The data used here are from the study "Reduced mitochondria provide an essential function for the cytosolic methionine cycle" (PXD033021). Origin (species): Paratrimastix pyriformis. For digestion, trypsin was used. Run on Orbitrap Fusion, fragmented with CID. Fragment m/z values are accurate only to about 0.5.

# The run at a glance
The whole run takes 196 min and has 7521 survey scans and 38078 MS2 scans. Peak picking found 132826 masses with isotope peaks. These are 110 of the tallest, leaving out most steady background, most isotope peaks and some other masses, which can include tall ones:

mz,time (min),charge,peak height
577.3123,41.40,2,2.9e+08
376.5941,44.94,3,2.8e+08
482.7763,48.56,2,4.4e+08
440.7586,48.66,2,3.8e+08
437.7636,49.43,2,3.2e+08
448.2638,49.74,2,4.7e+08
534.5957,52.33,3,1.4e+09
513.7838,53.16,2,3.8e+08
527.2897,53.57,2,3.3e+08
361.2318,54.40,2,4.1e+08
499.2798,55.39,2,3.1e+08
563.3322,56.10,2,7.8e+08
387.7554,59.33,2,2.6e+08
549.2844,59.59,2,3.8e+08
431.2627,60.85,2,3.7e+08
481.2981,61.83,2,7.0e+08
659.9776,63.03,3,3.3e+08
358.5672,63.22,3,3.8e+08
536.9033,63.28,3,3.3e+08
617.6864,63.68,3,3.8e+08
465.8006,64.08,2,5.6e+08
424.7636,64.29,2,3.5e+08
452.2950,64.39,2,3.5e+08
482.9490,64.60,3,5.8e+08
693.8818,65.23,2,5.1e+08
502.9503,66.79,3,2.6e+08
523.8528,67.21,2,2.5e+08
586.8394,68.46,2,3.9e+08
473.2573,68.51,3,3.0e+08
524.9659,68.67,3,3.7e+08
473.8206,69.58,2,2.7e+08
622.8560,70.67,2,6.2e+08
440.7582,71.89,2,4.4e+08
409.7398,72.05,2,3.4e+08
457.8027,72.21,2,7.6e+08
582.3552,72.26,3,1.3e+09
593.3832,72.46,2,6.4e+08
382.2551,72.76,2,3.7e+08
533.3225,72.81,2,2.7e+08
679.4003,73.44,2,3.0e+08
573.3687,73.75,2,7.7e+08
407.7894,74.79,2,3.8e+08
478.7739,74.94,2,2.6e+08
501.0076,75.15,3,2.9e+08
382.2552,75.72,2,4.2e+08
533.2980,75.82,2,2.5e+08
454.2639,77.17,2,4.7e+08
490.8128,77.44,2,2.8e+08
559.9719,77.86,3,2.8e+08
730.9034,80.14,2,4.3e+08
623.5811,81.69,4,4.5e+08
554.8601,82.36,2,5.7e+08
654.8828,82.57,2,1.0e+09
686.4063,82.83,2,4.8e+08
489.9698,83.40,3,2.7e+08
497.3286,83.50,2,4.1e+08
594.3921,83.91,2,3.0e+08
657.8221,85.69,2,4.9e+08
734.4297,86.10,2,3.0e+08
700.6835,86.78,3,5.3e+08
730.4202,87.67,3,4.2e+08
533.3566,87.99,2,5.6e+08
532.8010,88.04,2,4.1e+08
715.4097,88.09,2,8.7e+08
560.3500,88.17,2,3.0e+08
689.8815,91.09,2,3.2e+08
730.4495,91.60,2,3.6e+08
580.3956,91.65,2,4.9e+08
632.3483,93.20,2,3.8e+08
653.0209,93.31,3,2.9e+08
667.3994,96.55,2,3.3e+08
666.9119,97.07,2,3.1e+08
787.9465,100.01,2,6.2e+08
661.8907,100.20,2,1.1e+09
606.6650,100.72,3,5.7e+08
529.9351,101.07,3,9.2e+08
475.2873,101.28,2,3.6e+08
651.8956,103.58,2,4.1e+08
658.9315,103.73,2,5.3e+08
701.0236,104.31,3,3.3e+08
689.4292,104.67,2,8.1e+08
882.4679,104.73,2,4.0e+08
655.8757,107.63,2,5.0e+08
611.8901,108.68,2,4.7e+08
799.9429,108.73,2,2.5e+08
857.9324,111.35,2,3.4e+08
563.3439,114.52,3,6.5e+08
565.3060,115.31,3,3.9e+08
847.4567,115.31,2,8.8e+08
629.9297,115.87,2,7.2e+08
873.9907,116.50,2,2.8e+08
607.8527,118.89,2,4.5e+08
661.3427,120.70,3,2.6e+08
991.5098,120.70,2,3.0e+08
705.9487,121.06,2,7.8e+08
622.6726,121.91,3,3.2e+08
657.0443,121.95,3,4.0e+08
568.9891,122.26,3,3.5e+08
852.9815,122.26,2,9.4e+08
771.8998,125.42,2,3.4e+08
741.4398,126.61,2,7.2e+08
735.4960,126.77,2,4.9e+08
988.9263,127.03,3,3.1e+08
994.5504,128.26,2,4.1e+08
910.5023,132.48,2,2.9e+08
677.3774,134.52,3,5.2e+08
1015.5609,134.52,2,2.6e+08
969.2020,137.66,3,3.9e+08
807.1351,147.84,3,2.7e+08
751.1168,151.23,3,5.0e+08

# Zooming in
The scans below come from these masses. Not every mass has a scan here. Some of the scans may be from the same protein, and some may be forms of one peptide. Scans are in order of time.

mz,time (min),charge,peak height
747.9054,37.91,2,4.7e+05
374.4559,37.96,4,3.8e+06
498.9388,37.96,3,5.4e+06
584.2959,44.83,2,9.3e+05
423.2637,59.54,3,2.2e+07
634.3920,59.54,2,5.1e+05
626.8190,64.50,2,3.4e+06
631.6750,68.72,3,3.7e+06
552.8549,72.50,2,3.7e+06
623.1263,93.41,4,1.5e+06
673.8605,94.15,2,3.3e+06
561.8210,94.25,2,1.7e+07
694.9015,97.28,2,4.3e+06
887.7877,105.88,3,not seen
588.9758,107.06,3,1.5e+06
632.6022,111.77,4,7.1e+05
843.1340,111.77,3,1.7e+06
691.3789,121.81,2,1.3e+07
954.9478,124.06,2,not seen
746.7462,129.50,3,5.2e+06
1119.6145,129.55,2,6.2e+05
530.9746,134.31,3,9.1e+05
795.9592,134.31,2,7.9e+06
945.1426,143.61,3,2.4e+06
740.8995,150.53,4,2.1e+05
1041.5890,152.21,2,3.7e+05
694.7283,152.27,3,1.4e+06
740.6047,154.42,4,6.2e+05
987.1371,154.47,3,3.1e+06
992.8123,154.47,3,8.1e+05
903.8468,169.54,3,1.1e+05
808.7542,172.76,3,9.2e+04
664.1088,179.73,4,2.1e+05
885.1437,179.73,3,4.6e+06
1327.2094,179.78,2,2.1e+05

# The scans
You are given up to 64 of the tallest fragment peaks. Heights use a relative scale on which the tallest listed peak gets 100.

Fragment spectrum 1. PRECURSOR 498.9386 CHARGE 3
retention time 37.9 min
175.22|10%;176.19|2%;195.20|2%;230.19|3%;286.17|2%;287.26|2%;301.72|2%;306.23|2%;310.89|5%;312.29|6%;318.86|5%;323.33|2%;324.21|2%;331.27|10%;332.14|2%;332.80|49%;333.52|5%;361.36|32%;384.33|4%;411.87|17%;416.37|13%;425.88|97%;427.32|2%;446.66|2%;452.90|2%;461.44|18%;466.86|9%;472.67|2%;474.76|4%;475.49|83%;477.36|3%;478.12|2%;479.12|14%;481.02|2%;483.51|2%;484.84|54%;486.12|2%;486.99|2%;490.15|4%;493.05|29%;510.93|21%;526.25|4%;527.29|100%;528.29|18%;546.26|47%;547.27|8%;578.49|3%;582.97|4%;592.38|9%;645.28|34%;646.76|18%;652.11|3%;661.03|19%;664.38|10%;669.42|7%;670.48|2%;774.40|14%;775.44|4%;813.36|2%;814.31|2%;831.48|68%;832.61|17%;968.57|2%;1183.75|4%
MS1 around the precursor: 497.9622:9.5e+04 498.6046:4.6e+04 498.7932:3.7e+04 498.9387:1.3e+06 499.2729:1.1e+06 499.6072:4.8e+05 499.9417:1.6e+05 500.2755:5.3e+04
What each peak is: y1 (175.22), y2 (312.29), y5++ (323.33), b1 (331.27), b4++ (332.80), b5++ (361.36), y7++ (416.37), b6++ (425.88), b7++ or y3 (475.49), y8++ (484.84), precursor-H2O+++ (493.05), b8++ (510.93), b3 (527.29), y4 (546.26), y4 13C (547.27), y10++ (582.97), b9++ (592.38), y5 (645.28), b10++ (661.03), b4 (664.38), y6 (774.40), y6 13C (775.44), y7-H2O (813.36), y7 (831.48), y7 13C (832.61), y8 (968.57), b9 (1183.75)
Candidate: (+229.16)-TPVHGEVAYHR
Confidence in the match: high
Protein: EGF-like domain-containing protein (PAPYR_5068, A0ABQ8UMT4)

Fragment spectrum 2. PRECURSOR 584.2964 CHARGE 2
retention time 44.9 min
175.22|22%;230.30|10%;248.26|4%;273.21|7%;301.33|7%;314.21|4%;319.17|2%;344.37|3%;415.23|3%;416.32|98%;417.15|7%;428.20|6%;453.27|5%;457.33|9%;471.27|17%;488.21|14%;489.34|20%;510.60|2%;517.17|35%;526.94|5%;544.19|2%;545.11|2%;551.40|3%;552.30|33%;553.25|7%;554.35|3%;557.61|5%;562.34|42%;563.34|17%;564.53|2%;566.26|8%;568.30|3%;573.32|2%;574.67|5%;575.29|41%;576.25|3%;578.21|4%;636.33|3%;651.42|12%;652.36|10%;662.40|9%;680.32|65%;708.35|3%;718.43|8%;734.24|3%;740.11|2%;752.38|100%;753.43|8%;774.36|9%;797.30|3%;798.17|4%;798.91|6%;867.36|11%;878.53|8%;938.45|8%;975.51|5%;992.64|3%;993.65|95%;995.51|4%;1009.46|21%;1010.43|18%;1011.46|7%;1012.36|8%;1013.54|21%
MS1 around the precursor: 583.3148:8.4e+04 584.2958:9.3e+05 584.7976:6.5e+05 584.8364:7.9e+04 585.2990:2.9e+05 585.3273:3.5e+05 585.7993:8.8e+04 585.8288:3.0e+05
What each peak is: y1 (175.22), b1 (301.33), b2 (416.32), b2 13C (417.15), y4-NH3 (471.27), y4 (488.21), a3 (489.34), b3 (517.17), precursor-H2O++ (575.29), y5 (651.42), b4-H2O (662.40), b4 (680.32), y6 (752.38), y6 13C (753.43), y7 (867.36), b6 (878.53), b7-H2O (975.51), b7 (993.65)
Candidate: (+229.16)-ADTYPTDR
Confidence in the match: high
Protein: EGF-like domain-containing protein (PAPYR_5068, A0ABQ8UMT4)

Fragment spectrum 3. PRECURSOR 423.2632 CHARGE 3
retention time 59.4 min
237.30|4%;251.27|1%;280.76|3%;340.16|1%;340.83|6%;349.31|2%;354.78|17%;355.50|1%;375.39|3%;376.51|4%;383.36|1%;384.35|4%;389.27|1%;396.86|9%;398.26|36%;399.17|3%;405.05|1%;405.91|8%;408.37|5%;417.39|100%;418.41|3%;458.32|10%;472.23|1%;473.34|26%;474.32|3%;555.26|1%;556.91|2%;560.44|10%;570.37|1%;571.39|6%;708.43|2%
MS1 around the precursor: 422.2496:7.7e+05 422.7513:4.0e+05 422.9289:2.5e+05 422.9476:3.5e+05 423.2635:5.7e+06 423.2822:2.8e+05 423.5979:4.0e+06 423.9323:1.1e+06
What each peak is: y2++ (237.30), y3++ (280.76), b4++ (354.78), y5-H2O++ (396.86), b5++ (398.26), y5++ (405.91), precursor-H2O+++ (417.39), b2 (458.32), y2 (473.34), y2 13C (474.32), y3 (560.44), b3 (571.39), b4 (708.43)
Candidate: (+229.16)-VELHSPK(+229.16)
Confidence in the match: high
Protein: EGF-like domain-containing protein (PAPYR_5068, A0ABQ8UMT4)

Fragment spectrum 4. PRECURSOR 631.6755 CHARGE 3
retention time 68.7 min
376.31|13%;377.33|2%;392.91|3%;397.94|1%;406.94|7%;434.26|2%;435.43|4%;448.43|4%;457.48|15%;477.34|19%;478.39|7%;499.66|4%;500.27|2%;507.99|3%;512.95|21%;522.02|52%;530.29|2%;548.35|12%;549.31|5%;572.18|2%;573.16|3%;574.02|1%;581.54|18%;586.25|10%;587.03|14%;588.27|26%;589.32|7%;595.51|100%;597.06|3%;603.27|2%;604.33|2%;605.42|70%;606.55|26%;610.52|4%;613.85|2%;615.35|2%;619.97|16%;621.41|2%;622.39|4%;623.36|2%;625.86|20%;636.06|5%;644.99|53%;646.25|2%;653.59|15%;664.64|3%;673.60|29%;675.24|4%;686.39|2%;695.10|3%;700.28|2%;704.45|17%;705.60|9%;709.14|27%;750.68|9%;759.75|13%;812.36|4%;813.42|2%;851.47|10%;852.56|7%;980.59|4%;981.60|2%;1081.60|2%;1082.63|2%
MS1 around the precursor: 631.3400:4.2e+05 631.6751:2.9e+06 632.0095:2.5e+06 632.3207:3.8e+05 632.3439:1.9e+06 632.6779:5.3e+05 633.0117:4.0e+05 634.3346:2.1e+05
What each peak is: y1 (376.31), y1 13C (377.33), b7++ (457.48), y2 (477.34), y2 13C (478.39), b8-H2O++ (512.95), b8++ (522.02), y3 (548.35), y3 13C (549.31), b9-H2O++ (586.25), b4 (588.27), b4 13C (589.32), b9++ (595.51), y4 (605.42), y4 13C (606.55), precursor-H2O+++ (625.86), b10++ (644.99), y10++ (653.59), b11++ (673.60), b5 (675.24), y5 (704.45), y5 13C (705.60), b12++ (709.14), b13++ (759.75), b6 (812.36), b6 13C (813.42), y6 (851.47), y6 13C (852.56), y7 (980.59), y7 13C (981.60), y8 (1081.60)
Candidate: (+229.16)-SVGDSHTEFVGATK(+229.16)
Confidence in the match: high
Protein: Nuclear transport factor 2 (PAPYR_1340, A0ABQ8UTJ8)

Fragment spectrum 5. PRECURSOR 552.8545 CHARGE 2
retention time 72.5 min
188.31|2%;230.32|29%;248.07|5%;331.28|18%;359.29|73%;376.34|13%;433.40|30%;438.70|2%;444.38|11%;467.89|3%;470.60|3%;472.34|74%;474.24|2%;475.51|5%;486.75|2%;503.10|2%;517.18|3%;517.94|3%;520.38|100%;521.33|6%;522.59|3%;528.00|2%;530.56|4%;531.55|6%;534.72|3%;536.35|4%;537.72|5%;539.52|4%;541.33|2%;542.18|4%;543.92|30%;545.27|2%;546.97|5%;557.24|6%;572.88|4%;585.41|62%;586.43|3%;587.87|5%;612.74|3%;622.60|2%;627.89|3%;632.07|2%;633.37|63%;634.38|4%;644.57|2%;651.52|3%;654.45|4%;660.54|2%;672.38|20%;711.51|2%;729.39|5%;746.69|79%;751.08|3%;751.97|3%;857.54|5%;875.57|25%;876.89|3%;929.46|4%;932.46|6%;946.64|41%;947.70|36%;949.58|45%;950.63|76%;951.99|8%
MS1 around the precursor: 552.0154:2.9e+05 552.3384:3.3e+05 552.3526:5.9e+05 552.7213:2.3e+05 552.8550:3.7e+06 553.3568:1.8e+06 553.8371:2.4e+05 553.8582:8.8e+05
What each peak is: nothing assigned
Candidate: unidentified

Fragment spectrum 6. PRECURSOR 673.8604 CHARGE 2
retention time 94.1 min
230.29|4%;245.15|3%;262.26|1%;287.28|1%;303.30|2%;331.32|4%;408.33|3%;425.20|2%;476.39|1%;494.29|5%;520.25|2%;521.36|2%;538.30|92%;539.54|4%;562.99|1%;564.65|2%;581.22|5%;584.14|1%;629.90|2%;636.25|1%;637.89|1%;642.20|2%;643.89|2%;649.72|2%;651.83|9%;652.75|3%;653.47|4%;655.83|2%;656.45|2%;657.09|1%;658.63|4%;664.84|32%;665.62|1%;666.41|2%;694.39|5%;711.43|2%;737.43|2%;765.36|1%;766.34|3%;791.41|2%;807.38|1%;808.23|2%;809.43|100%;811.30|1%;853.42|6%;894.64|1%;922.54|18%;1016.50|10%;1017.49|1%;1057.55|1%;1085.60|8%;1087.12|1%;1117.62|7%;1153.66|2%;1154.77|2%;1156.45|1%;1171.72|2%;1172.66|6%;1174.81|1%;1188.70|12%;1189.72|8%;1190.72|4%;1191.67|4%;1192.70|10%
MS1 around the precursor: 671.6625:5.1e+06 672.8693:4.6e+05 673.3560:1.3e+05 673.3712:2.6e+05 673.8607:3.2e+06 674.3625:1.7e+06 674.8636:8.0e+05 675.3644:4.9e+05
What each peak is: y2-NH3 (245.15), a1 (303.30), b1 (331.32), y3-NH3 (408.33), b2 (494.29), y4-H2O (520.25), y4 (538.30), b3 (581.22), y5 (653.47), precursor-H2O++ (664.84), b4 (694.39), y6 (766.34), b5 (809.43), y7 (853.42), b6 (922.54), y8 (1016.50), y8 13C (1017.49), b7 (1085.60), b8 (1172.66)
Candidate: (+229.16)-TYSLDLYSR
Confidence in the match: high
Protein: EGF-like domain-containing protein (PAPYR_5068, A0ABQ8UMT4)

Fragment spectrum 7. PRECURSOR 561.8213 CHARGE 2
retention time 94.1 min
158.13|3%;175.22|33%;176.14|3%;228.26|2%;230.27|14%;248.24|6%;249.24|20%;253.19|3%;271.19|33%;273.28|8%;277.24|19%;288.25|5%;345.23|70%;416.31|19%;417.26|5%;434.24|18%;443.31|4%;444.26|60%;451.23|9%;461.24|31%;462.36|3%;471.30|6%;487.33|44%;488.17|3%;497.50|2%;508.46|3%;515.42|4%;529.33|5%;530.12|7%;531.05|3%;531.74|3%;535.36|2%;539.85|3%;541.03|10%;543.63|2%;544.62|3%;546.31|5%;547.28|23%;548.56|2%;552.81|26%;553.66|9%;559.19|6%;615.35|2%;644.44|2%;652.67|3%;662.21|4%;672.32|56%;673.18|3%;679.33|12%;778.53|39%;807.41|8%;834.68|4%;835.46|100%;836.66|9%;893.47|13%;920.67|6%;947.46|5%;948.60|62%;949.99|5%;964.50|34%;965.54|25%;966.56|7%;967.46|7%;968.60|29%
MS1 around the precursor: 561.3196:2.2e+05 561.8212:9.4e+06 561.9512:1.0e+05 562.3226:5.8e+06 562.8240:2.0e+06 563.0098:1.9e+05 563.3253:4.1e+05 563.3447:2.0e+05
What each peak is: y1-NH3 (158.13), y1 (175.22), y2 (288.25), b1 (345.23), a2 (416.31), y3-NH3 (434.24), b2 (444.26), y3 (451.23), y4-NH3 (547.28), precursor-H2O++ (552.81), b3 (559.19), a4 (644.44), b4 (672.32), b4 13C (673.18), y5 (679.33), y6 (778.53), a5 (807.41), b5 (835.46), b5 13C (836.66), b6 (948.60)
Candidate: (+229.16)-DVDLYLR
Confidence in the match: high
Protein: EGF-like domain-containing protein (PAPYR_5068, A0ABQ8UMT4)

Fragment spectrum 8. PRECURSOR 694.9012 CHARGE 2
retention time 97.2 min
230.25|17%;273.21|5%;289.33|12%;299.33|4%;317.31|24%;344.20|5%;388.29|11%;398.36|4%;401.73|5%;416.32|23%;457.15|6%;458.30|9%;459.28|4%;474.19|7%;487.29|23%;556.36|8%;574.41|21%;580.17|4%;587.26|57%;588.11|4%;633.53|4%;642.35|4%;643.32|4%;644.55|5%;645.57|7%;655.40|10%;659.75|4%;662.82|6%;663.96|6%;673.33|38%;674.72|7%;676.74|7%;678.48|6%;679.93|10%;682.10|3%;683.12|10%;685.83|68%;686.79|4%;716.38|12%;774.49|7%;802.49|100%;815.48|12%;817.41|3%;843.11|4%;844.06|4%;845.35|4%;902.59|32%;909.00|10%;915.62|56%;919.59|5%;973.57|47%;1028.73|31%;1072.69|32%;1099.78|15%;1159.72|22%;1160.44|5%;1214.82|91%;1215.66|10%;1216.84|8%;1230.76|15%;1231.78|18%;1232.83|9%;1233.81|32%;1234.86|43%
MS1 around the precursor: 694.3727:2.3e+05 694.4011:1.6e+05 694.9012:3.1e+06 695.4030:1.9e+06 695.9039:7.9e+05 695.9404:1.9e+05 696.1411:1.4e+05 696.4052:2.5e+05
What each peak is: y2-NH3 (273.21), a1 (289.33), b1 (317.31), y3-NH3 (344.20), a2 (388.29), b2-H2O (398.36), b2 (416.32), y4 (474.19), b3 or y9++ (487.29), b4-H2O (556.36), b4 (574.41), y5 (587.26), y5 13C (588.11), a5 (645.57), b5-H2O (655.40), b5 (673.33), precursor-H2O++ (685.83), y6 (716.38), a6 (774.49), b6 (802.49), y7 (815.48), y8 (902.59), b7 (915.62), y9 (973.57), b8 (1028.73), y10 (1072.69), b9 (1099.78), b10 (1214.82), b10 13C (1215.66)
Candidate: (+229.16)-SVASVEILADR
Confidence in the match: high
Protein: Nuclear transport factor 2 (PAPYR_1340, A0ABQ8UTJ8)

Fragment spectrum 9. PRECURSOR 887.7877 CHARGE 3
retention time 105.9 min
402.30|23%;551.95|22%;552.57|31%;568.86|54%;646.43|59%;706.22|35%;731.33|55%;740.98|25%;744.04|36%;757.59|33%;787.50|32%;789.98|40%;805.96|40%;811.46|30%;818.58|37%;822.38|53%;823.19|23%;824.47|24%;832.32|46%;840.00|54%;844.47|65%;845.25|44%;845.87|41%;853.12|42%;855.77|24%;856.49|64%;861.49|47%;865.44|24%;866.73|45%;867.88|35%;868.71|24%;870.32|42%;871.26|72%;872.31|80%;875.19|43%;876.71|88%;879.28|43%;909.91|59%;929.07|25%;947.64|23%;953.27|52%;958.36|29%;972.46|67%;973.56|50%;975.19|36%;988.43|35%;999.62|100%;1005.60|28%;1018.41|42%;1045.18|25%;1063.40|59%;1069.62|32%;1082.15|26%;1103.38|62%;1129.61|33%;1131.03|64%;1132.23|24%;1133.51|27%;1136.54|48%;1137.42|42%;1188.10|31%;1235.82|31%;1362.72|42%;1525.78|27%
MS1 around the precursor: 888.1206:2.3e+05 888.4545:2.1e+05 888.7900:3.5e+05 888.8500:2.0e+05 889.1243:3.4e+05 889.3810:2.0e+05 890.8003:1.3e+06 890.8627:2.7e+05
What each peak is: y3 (402.30), y9++ (568.86), b5 (731.33), b12++ (832.32), b6 (844.47), y13++ (845.87), y7 (871.26), y14++ (909.91), b14++ (953.27), b7 (972.46), b7 13C (973.56), y17++ (1045.18), b17++ (1131.03), y9 (1136.54), y9 13C (1137.42), b10 (1362.72), b11 (1525.78)
Candidate: (+229.16)-ELTSAIQMMQYHQNQQVNIR
Confidence in the match: high
Protein: Polypyrimidine tract-binding protein 3 (PAPYR_406, A0ABQ8UZY9)

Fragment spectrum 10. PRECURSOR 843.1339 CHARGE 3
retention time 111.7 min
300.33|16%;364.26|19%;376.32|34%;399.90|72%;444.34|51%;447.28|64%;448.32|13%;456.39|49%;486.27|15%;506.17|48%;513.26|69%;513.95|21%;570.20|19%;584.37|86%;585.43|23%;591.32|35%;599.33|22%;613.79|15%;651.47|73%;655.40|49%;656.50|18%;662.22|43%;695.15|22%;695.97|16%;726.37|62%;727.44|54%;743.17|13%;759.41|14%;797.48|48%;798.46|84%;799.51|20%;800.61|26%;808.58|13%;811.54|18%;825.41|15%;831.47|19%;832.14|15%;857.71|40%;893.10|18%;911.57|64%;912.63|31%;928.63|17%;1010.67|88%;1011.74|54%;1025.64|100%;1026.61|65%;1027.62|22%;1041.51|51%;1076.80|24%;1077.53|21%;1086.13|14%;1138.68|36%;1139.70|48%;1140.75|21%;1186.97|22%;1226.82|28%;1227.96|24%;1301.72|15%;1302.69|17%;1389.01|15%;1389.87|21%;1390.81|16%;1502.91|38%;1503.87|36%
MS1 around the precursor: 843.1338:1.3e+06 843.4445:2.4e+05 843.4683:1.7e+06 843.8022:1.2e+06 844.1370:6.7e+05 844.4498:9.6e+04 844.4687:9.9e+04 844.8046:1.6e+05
What each peak is: b4++ (300.33), y1 (376.32), y2 (447.28), y2 13C (448.32), b3 (486.27), y8++ (513.26), y3 (584.37), y3 13C (585.43), b4 (599.33), y10++ (613.79), b10++ (651.47), y4 (655.40), y4 13C (656.50), b11++ or y11++ (695.15), y5 (726.37), b12-H2O++ (743.17), y12++ (759.41), y6 (797.48), b6 (798.46), b6 13C (799.51), b13++ (800.61), b7 (911.57), b7 13C (912.63), b8 (1010.67), b8 13C (1011.74), y8 (1025.64), y8 13C (1026.61), b18++ (1041.51), b19++ or y19-H2O++ (1076.80), b9 (1138.68), y9 (1139.70), y9 13C (1140.75), b10 (1301.72), b12 (1502.91), b12 13C (1503.87)
Candidate: (+229.16)-QAGLQALVQYSNPMAAAHAK(+229.16)
Confidence in the match: high
Protein: Polypyrimidine tract-binding protein 3 (PAPYR_406, A0ABQ8UZY9)

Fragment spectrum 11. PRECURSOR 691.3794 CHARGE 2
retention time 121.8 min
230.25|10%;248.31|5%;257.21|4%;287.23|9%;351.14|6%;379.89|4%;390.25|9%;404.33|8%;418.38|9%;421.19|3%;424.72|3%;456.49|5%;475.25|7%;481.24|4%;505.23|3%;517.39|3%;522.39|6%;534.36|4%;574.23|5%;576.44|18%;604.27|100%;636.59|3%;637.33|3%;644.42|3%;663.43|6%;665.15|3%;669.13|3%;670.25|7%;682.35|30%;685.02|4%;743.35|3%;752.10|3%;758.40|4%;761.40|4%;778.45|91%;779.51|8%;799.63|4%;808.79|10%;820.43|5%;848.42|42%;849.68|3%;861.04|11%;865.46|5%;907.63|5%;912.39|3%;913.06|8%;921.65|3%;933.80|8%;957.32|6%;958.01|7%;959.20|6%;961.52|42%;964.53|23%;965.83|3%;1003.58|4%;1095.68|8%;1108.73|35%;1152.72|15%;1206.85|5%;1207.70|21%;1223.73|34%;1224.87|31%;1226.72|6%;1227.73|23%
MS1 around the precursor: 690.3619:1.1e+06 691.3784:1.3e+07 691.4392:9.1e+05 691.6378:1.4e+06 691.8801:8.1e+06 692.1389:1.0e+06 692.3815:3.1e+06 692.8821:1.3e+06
What each peak is: y2-NH3 (257.21), b1 (287.23), a2 (390.25), y3-NH3 (404.33), b2 (418.38), y3 (421.19), b3 (475.25), y4-NH3 (517.39), y4 (534.36), a4 (576.44), b4 (604.27), y5-H2O (663.43), precursor-H2O++ (682.35), y6-NH3 (761.40), y6 (778.45), y6 13C (779.51), a6 (820.43), b6 (848.42), y7 (907.63), b7 (961.52), y8 (964.53), y9 (1095.68), b8 (1108.73), b9 (1207.70)
Candidate: (+229.16)-GMGEPFLFVR
Confidence in the match: high
Protein: EGF-like domain-containing protein (PAPYR_5068, A0ABQ8UMT4)

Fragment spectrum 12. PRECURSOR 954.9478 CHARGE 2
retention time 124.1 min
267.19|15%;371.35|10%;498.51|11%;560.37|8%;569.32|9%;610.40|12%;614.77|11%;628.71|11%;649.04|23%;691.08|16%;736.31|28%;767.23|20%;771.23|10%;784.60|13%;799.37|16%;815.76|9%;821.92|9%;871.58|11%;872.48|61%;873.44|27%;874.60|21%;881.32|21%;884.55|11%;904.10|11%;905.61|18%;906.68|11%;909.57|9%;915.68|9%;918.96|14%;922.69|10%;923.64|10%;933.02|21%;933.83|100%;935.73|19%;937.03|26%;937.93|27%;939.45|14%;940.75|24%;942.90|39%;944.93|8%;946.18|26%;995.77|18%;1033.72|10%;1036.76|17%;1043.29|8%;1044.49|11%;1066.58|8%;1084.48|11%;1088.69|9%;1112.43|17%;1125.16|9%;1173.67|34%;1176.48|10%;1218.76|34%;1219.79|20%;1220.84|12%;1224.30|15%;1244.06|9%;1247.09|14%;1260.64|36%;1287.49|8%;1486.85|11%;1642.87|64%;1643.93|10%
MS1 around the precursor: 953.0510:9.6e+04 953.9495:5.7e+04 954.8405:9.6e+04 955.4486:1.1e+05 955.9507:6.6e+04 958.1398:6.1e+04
What each peak is: y2 (267.19), y6 (649.04), y7 (736.31), b5 (767.23), b6 (881.32), precursor-H2O++ (946.18), b7 (1044.49), b8 (1173.67), b9 (1260.64), b11 (1486.85), b13 (1642.87), b13 13C (1643.93)
Candidate: (+229.16)-GYAFVNYESPEGVTM(+15.99)
Confidence in the match: high
Protein: Nuclear transport factor 2 (PAPYR_1340, A0ABQ8UTJ8)

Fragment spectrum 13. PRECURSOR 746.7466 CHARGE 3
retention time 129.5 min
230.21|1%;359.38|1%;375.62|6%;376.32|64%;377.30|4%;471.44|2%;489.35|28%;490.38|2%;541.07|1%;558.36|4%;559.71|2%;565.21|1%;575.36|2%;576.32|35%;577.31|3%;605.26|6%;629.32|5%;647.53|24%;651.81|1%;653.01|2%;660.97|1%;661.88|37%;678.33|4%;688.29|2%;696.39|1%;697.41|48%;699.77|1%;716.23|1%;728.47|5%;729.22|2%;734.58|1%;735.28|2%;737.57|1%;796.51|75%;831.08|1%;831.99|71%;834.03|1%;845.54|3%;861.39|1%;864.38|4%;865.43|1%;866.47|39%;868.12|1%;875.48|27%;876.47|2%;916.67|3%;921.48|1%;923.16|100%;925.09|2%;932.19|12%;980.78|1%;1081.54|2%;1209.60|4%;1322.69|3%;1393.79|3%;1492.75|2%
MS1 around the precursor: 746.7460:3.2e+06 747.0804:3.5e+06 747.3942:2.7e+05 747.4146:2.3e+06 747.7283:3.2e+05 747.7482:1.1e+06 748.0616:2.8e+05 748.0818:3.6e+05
What each peak is: y1 (376.32), y1 13C (377.30), y2 (489.35), y2 13C (490.38), y3-H2O (558.36), y3 (576.32), y3 13C (577.31), b9++ (605.26), y4-H2O (629.32), y4 (647.53), b10-H2O++ (653.01), b10++ (661.88), b4 (678.33), b11++ (697.41), y5-H2O (728.47), b13++ (796.51), b14++ (831.99), y6 (845.54), b6 (864.38), b6 13C (865.43), b15-H2O++ (866.47), b15++ (875.48), y7 (916.67), b16-H2O++ (923.16), b16++ (932.19), b8 (1081.54), b9 (1209.60), b10 (1322.69), b11 (1393.79), b12 (1492.75)
Candidate: (+229.16)-DGYLGEGC(+57.02)QIAVVASLK(+229.16)
Confidence in the match: high
Protein: EGF-like domain-containing protein (PAPYR_5068, A0ABQ8UMT4)

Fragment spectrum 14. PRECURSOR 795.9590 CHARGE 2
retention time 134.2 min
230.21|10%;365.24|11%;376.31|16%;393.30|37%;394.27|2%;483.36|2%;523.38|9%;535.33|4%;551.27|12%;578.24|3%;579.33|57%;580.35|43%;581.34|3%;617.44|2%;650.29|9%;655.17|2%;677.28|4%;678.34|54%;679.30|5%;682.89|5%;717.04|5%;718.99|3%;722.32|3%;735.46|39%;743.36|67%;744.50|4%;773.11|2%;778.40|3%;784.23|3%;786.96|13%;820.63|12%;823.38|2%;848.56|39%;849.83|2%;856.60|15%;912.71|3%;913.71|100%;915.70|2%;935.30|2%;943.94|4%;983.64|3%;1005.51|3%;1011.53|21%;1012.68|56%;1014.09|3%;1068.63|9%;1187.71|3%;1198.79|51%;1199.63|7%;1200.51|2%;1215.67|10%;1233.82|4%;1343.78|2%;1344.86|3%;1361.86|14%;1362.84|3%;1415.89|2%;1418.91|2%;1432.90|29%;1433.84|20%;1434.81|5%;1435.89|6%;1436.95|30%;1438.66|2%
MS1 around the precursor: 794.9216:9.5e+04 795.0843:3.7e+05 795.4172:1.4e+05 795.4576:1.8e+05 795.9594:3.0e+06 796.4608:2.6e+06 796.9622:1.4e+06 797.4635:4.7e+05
What each peak is: a1 (365.24), y1 (376.31), b1 (393.30), b1 13C (394.27), y2 (523.38), a2 (551.27), b2 (579.33), a3 (650.29), b3 (678.34), b3 13C (679.30), b4 (735.46), y4 (743.36), y4 13C (744.50), precursor-H2O++ (786.96), a5 (820.63), b5 (848.56), y5 (856.60), y6 (913.71), a6 (983.64), b6 (1011.53), y7 (1012.68), b7 (1068.63), a8 (1187.71), y8 (1198.79), y8 13C (1199.63), b8 (1215.67)
Candidate: (+229.16)-YWVGIYGFK(+229.16)
Confidence in the match: high
Protein: EGF-like domain-containing protein (PAPYR_5068, A0ABQ8UMT4)

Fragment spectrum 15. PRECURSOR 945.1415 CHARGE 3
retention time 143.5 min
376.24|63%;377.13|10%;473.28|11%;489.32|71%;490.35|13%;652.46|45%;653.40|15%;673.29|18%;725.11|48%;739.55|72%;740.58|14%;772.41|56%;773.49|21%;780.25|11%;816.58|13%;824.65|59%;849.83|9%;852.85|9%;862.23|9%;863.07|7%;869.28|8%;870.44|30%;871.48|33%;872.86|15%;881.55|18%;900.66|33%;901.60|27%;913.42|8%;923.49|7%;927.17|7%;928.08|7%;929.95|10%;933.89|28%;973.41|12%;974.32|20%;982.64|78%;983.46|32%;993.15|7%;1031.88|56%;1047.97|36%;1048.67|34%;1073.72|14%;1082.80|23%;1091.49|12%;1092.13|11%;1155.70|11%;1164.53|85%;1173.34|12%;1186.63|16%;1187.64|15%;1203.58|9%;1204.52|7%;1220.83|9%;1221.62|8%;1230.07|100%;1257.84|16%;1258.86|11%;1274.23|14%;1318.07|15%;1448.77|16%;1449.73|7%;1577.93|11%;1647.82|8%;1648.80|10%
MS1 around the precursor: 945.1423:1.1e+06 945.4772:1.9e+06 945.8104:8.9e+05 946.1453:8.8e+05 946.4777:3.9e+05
What each peak is: y1 (376.24), y1 13C (377.13), b3 (473.28), y2 (489.32), y2 13C (490.35), y3 (652.46), y3 13C (653.40), b5 (673.29), b12++ (725.11), y4 (739.55), y4 13C (740.58), b6 (772.41), b6 13C (773.49), b14++ (824.65), y5 (870.44), b15++ (881.55), b7 (900.66), y6-H2O (923.49), b17-H2O++ (973.41), b17++ (982.64), y16++ (1031.88), b18++ (1047.97), b19-H2O++ (1082.80), b19++ (1091.49), b20++ (1173.34), y8 (1186.63), b10 (1203.58), b10 13C (1204.52), b21-H2O++ (1220.83), b21++ (1230.07), y9 (1257.84), y9 13C (1258.86), b12 (1448.77), b12 13C (1449.73), b14 (1647.82), b14 13C (1648.80)
Candidate: (+229.16)-SGVSLVQMGDNMQANMAMSYLK(+229.16)
Confidence in the match: high
Protein: Polypyrimidine tract-binding protein 3 (PAPYR_406, A0ABQ8UZY9)

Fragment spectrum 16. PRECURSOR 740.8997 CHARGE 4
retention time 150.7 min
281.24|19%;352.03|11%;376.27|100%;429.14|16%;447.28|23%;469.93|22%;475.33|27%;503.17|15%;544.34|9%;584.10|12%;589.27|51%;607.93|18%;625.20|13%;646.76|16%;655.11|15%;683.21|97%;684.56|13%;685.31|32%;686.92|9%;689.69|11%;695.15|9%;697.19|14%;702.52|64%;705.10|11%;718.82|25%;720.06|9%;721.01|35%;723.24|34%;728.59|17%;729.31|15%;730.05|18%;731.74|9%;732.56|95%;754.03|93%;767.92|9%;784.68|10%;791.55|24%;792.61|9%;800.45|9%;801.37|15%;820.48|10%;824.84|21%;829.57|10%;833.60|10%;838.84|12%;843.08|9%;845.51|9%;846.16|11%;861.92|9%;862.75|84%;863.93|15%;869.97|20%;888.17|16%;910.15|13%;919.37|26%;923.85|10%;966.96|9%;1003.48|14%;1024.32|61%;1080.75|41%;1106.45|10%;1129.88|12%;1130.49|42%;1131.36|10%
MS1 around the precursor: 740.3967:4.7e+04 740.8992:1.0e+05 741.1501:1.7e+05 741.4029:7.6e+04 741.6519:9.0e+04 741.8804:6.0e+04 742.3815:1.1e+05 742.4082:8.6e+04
What each peak is: y1 (376.27), y2 (475.33), y3 (589.27), y9++ (607.93), b8++ (683.21), y4 (702.52), b9++ (732.56), b4 or y5 (801.37), b11++ (845.51), b15++ (1024.32), y17++ or b16++ (1080.75), b17++ (1130.49)
Candidate: (+229.16)-TWHFWYVDVPEGANDLVINVK(+229.16)
Confidence in the match: high
Protein: EGF-like domain-containing protein (PAPYR_5068, A0ABQ8UMT4)

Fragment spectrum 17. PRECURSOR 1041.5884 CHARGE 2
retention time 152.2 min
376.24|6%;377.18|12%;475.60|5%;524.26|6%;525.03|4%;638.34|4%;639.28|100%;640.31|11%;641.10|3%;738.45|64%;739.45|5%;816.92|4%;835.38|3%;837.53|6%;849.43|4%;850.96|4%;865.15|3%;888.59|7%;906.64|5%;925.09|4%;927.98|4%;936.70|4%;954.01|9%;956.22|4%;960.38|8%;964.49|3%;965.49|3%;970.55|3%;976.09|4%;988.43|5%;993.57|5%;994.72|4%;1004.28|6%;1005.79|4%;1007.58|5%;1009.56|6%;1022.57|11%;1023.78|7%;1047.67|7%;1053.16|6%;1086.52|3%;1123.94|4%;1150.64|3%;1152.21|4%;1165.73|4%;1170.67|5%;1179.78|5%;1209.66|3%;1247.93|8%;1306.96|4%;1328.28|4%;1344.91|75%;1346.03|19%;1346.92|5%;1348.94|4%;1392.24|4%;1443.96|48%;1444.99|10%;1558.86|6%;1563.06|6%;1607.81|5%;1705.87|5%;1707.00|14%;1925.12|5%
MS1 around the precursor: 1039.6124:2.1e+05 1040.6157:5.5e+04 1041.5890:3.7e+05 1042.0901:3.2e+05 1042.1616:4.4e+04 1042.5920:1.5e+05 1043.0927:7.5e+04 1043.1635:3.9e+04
What each peak is: y1 (376.24), b1 (377.18), y2 (475.60), b2 (524.26), b3 (639.28), b3 13C (640.31), b4 (738.45), b4 13C (739.45), b5 (835.38), y5 (849.43), b6-H2O (888.59), b6 (906.64), a7 (1007.58), y7 (1047.67), y9 (1247.93), y10 (1344.91), y10 13C (1346.03), y11 (1443.96), y11 13C (1444.99), y12 (1558.86), b12 (1607.81), y13 (1705.87), b13 (1707.00)
Candidate: (+229.16)-FFDVPAEPTFNLVK(+229.16)
Confidence in the match: high
Protein: EGF-like domain-containing protein (PAPYR_5068, A0ABQ8UMT4)

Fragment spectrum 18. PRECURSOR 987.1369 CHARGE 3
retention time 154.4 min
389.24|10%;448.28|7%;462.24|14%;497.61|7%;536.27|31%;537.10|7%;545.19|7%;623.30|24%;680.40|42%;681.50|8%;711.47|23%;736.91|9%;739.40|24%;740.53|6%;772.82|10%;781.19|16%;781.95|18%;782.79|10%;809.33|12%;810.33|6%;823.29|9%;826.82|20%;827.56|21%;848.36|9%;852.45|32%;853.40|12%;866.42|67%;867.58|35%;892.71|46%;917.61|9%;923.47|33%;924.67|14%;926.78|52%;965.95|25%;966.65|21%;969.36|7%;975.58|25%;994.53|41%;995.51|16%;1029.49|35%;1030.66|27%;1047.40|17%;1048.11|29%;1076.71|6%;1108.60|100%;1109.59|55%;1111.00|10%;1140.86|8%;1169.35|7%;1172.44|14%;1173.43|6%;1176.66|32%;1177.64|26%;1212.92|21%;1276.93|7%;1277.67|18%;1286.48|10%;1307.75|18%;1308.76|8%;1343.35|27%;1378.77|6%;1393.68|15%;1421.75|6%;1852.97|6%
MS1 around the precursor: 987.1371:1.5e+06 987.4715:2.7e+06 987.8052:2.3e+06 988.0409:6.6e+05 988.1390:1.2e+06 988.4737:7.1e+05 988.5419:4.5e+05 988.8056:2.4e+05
What each peak is: y3 (389.24), b2 (448.28), b7++ (462.24), y4 (536.27), y4 13C (537.10), y5 (623.30), y6 (680.40), y6 13C (681.50), b12++ (711.47), b5 (739.40), b5 13C (740.53), y7 (809.33), y7 13C (810.33), b14++ (826.82), y8-H2O (848.36), b6 (852.45), b6 13C (853.40), y8 (866.42), y8 13C (867.58), b15++ (892.71), y16-H2O++ (917.61), b7 (923.47), y16++ (926.78), b16++ (965.95), b8 (994.53), b8 13C (995.51), y9 (1029.49), y9 13C (1030.66), b17++ (1047.40), b9 (1108.60), b9 13C (1109.59), y20++ (1111.00), b19++ (1140.86), b20++ (1169.35), y10 (1176.66), y10 13C (1177.64), b21++ (1212.92), b22-H2O++ (1276.93), b22++ (1286.48), y11 (1307.75), y11 13C (1308.76), y12 (1378.77), b12 (1421.75)
Candidate: (+229.16)-AFYGALAANPDTC(+57.02)AMFYGEGSFLTR
Confidence in the match: high
Protein: Nuclear transport factor 2 (PAPYR_1340, A0ABQ8UTJ8)

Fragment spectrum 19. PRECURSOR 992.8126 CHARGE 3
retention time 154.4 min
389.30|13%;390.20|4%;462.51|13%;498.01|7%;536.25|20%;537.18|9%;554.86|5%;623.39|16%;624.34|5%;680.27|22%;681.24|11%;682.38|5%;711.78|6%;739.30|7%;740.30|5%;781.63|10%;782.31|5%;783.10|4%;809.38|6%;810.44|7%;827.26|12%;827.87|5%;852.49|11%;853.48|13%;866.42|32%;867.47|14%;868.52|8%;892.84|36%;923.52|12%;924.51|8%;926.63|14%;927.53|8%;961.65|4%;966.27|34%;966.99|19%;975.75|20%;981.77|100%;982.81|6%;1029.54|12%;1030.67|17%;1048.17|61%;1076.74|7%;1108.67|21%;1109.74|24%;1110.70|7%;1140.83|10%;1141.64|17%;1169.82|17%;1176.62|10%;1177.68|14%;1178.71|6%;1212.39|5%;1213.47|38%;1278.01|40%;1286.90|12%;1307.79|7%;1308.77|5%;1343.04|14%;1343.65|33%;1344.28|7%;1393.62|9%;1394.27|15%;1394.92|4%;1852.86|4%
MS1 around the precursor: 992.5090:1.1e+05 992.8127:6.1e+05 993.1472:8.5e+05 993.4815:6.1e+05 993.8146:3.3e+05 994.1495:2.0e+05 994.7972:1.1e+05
What each peak is: y3 (389.30), y3 13C (390.20), b7++ (462.51), y4 (536.25), y4 13C (537.18), b9++ (554.86), y5 (623.39), y5 13C (624.34), y6 (680.27), y6 13C (681.24), b5 (739.30), b13-H2O++ (782.31), y7 (809.38), b14++ (827.26), b6 (852.49), y8 (866.42), y8 13C (867.47), b7 (923.52), b7 13C (924.51), y9 (1029.54), b9 (1108.67), y10 (1176.62)
Candidate: (+229.16)-AFYGALAANPDTC(+57.02)AM(+15.99)FYGEGSFLTR via the M+1 peak
Confidence in the match: medium
Runners-up: (+229.16)-AFYGALAAN(+0.98)PDTC(+57.02)AM(+15.99)FYGEGSFLTR - very low
The extra dalton could be deamidation or an isotope peak.
Protein: Nuclear transport factor 2 (PAPYR_1340, A0ABQ8UTJ8)

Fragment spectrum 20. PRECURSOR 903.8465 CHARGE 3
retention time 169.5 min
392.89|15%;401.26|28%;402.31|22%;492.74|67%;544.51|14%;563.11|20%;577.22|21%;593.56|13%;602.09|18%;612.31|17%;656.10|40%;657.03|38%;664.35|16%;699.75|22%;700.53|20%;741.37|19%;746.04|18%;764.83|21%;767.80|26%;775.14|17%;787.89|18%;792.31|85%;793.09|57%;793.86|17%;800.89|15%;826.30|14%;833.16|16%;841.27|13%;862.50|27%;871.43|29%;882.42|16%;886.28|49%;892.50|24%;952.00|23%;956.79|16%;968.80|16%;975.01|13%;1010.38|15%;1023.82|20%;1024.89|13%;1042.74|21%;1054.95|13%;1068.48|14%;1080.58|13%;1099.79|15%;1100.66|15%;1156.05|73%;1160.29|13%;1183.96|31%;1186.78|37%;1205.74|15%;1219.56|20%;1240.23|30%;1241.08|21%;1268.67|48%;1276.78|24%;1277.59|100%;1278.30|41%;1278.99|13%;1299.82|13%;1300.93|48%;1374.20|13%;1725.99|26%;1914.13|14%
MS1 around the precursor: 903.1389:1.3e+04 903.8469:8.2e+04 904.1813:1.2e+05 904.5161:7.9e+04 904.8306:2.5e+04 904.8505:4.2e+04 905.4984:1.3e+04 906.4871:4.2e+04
What each peak is: y3 (401.26), y6++ (492.74), b9++ (656.10), b4 (664.35), y11++ (764.83), y17+++ (775.14), b5 (792.31), y5 (871.43), y15++ (1023.82), b7 (1068.48), y16++ (1080.58), y7 (1099.79), y8 (1186.78), b18++ (1268.67), y9 (1299.82), b13 (1725.99)
Candidate: (+229.16)-ASYLQIYNEVISDLLK(+229.16)PER
Confidence in the match: high
Protein: Kinesin-II 85 kDa subunit (PAPYR_5691, A0ABQ8UGW7)

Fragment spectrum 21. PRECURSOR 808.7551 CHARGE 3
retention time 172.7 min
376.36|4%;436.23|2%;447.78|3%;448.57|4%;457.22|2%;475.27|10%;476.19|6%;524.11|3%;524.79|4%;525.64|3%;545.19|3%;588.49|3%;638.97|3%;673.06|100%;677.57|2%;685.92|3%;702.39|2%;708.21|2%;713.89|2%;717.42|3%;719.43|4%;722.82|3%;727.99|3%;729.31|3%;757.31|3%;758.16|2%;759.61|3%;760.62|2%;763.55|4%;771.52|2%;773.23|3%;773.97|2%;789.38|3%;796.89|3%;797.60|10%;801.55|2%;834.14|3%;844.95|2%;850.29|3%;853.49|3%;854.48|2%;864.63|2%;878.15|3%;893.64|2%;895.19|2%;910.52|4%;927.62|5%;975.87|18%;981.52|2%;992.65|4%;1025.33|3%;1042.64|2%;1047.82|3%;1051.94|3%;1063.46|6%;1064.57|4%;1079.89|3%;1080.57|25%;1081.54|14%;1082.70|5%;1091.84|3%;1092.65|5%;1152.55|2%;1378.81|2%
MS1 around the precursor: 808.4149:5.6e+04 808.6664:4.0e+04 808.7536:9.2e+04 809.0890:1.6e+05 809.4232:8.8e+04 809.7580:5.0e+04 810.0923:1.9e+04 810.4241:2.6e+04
Compared with scan 17, the neutral mass is about 342.08 Da heavier. Recurring here: scan 17's y1, y2 and y7. Moved by the same mass: that scan's b1 to 719.43 (b5 here), b3 to 981.52 (b7 here), b4 to 1080.57 (b8 here).
What each peak is: y1 (376.36), y2 (475.27), y3 (588.49), y10++ (673.06), b5 (719.43), b16++ (975.87), b7 (981.52), y7 (1047.82), b8 (1080.57), b8 13C (1081.54)
Candidate: FNYFFFDVPAEPTFNLVK(+229.16)
Confidence in the match: high
Protein: EGF-like domain-containing protein (PAPYR_5068, A0ABQ8UMT4)

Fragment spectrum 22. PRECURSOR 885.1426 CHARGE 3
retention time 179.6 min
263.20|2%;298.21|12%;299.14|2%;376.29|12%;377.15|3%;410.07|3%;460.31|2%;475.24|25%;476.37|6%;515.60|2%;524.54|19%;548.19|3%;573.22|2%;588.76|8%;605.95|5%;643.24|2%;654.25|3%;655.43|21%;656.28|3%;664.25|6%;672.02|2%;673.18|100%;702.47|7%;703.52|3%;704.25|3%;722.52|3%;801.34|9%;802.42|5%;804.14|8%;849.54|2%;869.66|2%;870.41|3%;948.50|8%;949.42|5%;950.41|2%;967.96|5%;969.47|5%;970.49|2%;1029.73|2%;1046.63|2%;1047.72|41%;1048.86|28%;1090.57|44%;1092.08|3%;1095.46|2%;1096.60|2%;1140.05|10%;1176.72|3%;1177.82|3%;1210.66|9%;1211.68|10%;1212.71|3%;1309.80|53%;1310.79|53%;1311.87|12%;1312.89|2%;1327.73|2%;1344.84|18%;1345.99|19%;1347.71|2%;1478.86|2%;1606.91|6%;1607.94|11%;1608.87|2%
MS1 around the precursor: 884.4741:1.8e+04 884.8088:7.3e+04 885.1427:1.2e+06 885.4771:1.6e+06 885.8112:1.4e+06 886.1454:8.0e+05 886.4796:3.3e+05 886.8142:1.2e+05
Compared with scan 21, this peptide measures about 229.16 Da heavier. Shared peaks include scan 21's y1, y2, y7 and y10++. Shifted by that mass: scan 21's b5 to 948.50, b7 to 1210.66, b8 to 1309.80.
What each peak is: y1 (376.29), y2 (475.24), y2 13C (476.37), y7++ (524.54), y3 or y8++ (588.76), b3 (654.25), b8++ (655.43), y10++ (673.18), y4 (702.47), y4 13C (703.52), b9++ (704.25), y11++ (722.52), b4 (801.34), b4 13C (802.42), b11++ (804.14), b5 (948.50), b5 13C (949.42), y7 (1047.72), y7 13C (1048.86), b6 (1095.46), b17++ (1140.05), y8 (1176.72), y8 13C (1177.82), b7 (1210.66), b8 (1309.80), b8 13C (1310.79), y10-NH3 (1327.73), y10 (1344.84), y10 13C (1345.99), b11 (1606.91)
Candidate: (+229.16)-FNYFFFDVPAEPTFNLVK(+229.16)
Confidence in the match: high
Protein: EGF-like domain-containing protein (PAPYR_5068, A0ABQ8UMT4)

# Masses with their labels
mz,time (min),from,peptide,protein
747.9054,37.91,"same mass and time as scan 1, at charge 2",(+229.16)-TPVHGEVAYHR,EGF-like domain-containing protein (A0ABQ8UMT4)
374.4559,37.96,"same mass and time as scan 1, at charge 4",(+229.16)-TPVHGEVAYHR,EGF-like domain-containing protein (A0ABQ8UMT4)
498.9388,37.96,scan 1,(+229.16)-TPVHGEVAYHR,EGF-like domain-containing protein (A0ABQ8UMT4)
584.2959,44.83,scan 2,(+229.16)-ADTYPTDR,EGF-like domain-containing protein (A0ABQ8UMT4)
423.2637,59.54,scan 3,(+229.16)-VELHSPK(+229.16),EGF-like domain-containing protein (A0ABQ8UMT4)
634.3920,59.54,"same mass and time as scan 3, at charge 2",(+229.16)-VELHSPK(+229.16),EGF-like domain-containing protein (A0ABQ8UMT4)
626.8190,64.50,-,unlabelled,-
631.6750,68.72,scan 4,(+229.16)-SVGDSHTEFVGATK(+229.16),Nuclear transport factor 2 (A0ABQ8UTJ8)
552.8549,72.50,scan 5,unlabelled,-
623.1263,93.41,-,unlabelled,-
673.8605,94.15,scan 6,(+229.16)-TYSLDLYSR,EGF-like domain-containing protein (A0ABQ8UMT4)
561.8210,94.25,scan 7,(+229.16)-DVDLYLR,EGF-like domain-containing protein (A0ABQ8UMT4)
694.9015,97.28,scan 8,(+229.16)-SVASVEILADR,Nuclear transport factor 2 (A0ABQ8UTJ8)
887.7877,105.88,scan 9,(+229.16)-ELTSAIQMMQYHQNQQVNIR,Polypyrimidine tract-binding protein 3 (A0ABQ8UZY9)
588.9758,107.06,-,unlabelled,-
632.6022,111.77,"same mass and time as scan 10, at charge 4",(+229.16)-QAGLQALVQYSNPMAAAHAK(+229.16),Polypyrimidine tract-binding protein 3 (A0ABQ8UZY9)
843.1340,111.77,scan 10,(+229.16)-QAGLQALVQYSNPMAAAHAK(+229.16),Polypyrimidine tract-binding protein 3 (A0ABQ8UZY9)
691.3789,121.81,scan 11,(+229.16)-GMGEPFLFVR,EGF-like domain-containing protein (A0ABQ8UMT4)
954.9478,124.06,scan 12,(+229.16)-GYAFVNYESPEGVTM(+15.99),Nuclear transport factor 2 (A0ABQ8UTJ8)
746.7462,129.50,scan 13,(+229.16)-DGYLGEGC(+57.02)QIAVVASLK(+229.16),EGF-like domain-containing protein (A0ABQ8UMT4)
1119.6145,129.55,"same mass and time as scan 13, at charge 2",(+229.16)-DGYLGEGC(+57.02)QIAVVASLK(+229.16),EGF-like domain-containing protein (A0ABQ8UMT4)
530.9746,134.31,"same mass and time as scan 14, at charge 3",(+229.16)-YWVGIYGFK(+229.16),EGF-like domain-containing protein (A0ABQ8UMT4)
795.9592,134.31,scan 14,(+229.16)-YWVGIYGFK(+229.16),EGF-like domain-containing protein (A0ABQ8UMT4)
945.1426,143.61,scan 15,(+229.16)-SGVSLVQMGDNMQANMAMSYLK(+229.16),Polypyrimidine tract-binding protein 3 (A0ABQ8UZY9)
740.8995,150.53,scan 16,(+229.16)-TWHFWYVDVPEGANDLVINVK(+229.16),EGF-like domain-containing protein (A0ABQ8UMT4)
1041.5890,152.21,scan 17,(+229.16)-FFDVPAEPTFNLVK(+229.16),EGF-like domain-containing protein (A0ABQ8UMT4)
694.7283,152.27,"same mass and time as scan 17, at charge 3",(+229.16)-FFDVPAEPTFNLVK(+229.16),EGF-like domain-containing protein (A0ABQ8UMT4)
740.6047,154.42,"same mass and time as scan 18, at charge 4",(+229.16)-AFYGALAANPDTC(+57.02)AMFYGEGSFLTR,Nuclear transport factor 2 (A0ABQ8UTJ8)
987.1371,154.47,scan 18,(+229.16)-AFYGALAANPDTC(+57.02)AMFYGEGSFLTR,Nuclear transport factor 2 (A0ABQ8UTJ8)
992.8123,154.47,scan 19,(+229.16)-AFYGALAANPDTC(+57.02)AM(+15.99)FYGEGSFLTR via the M+1 peak (uncertain),Nuclear transport factor 2 (A0ABQ8UTJ8)
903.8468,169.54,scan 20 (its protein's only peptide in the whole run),(+229.16)-ASYLQIYNEVISDLLK(+229.16)PER,Kinesin-II 85 kDa subunit (A0ABQ8UGW7) (rests on one peptide)
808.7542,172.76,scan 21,FNYFFFDVPAEPTFNLVK(+229.16),EGF-like domain-containing protein (A0ABQ8UMT4)
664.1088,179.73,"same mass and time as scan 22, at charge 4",(+229.16)-FNYFFFDVPAEPTFNLVK(+229.16),EGF-like domain-containing protein (A0ABQ8UMT4)
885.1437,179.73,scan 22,(+229.16)-FNYFFFDVPAEPTFNLVK(+229.16),EGF-like domain-containing protein (A0ABQ8UMT4)
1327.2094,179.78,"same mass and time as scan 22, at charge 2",(+229.16)-FNYFFFDVPAEPTFNLVK(+229.16),EGF-like domain-containing protein (A0ABQ8UMT4)

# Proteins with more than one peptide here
- Scans 1, 2, 3, 6, 7, 11, 13, 14, 16, 17, 21 and 22: 11 peptides of EGF-like domain-containing protein (PAPYR_5068, A0ABQ8UMT4). These scans cover residues 74-91, 307-317, 322-330, 437-453, 495-509, 524-530, 676-684, 752-772 and 775-784 of its 852 residues.
- Scans 4, 8, 12, 18 and 19: 4 peptides of Nuclear transport factor 2 (PAPYR_1340, A0ABQ8UTJ8). These scans cover residues 15-53 and 317-342 of its 470 residues.
- Scans 9, 10 and 15: 3 peptides of Polypyrimidine tract-binding protein 3 (PAPYR_406, A0ABQ8UZY9). These scans cover residues 60-79, 150-169 and 280-301 of its 436 residues.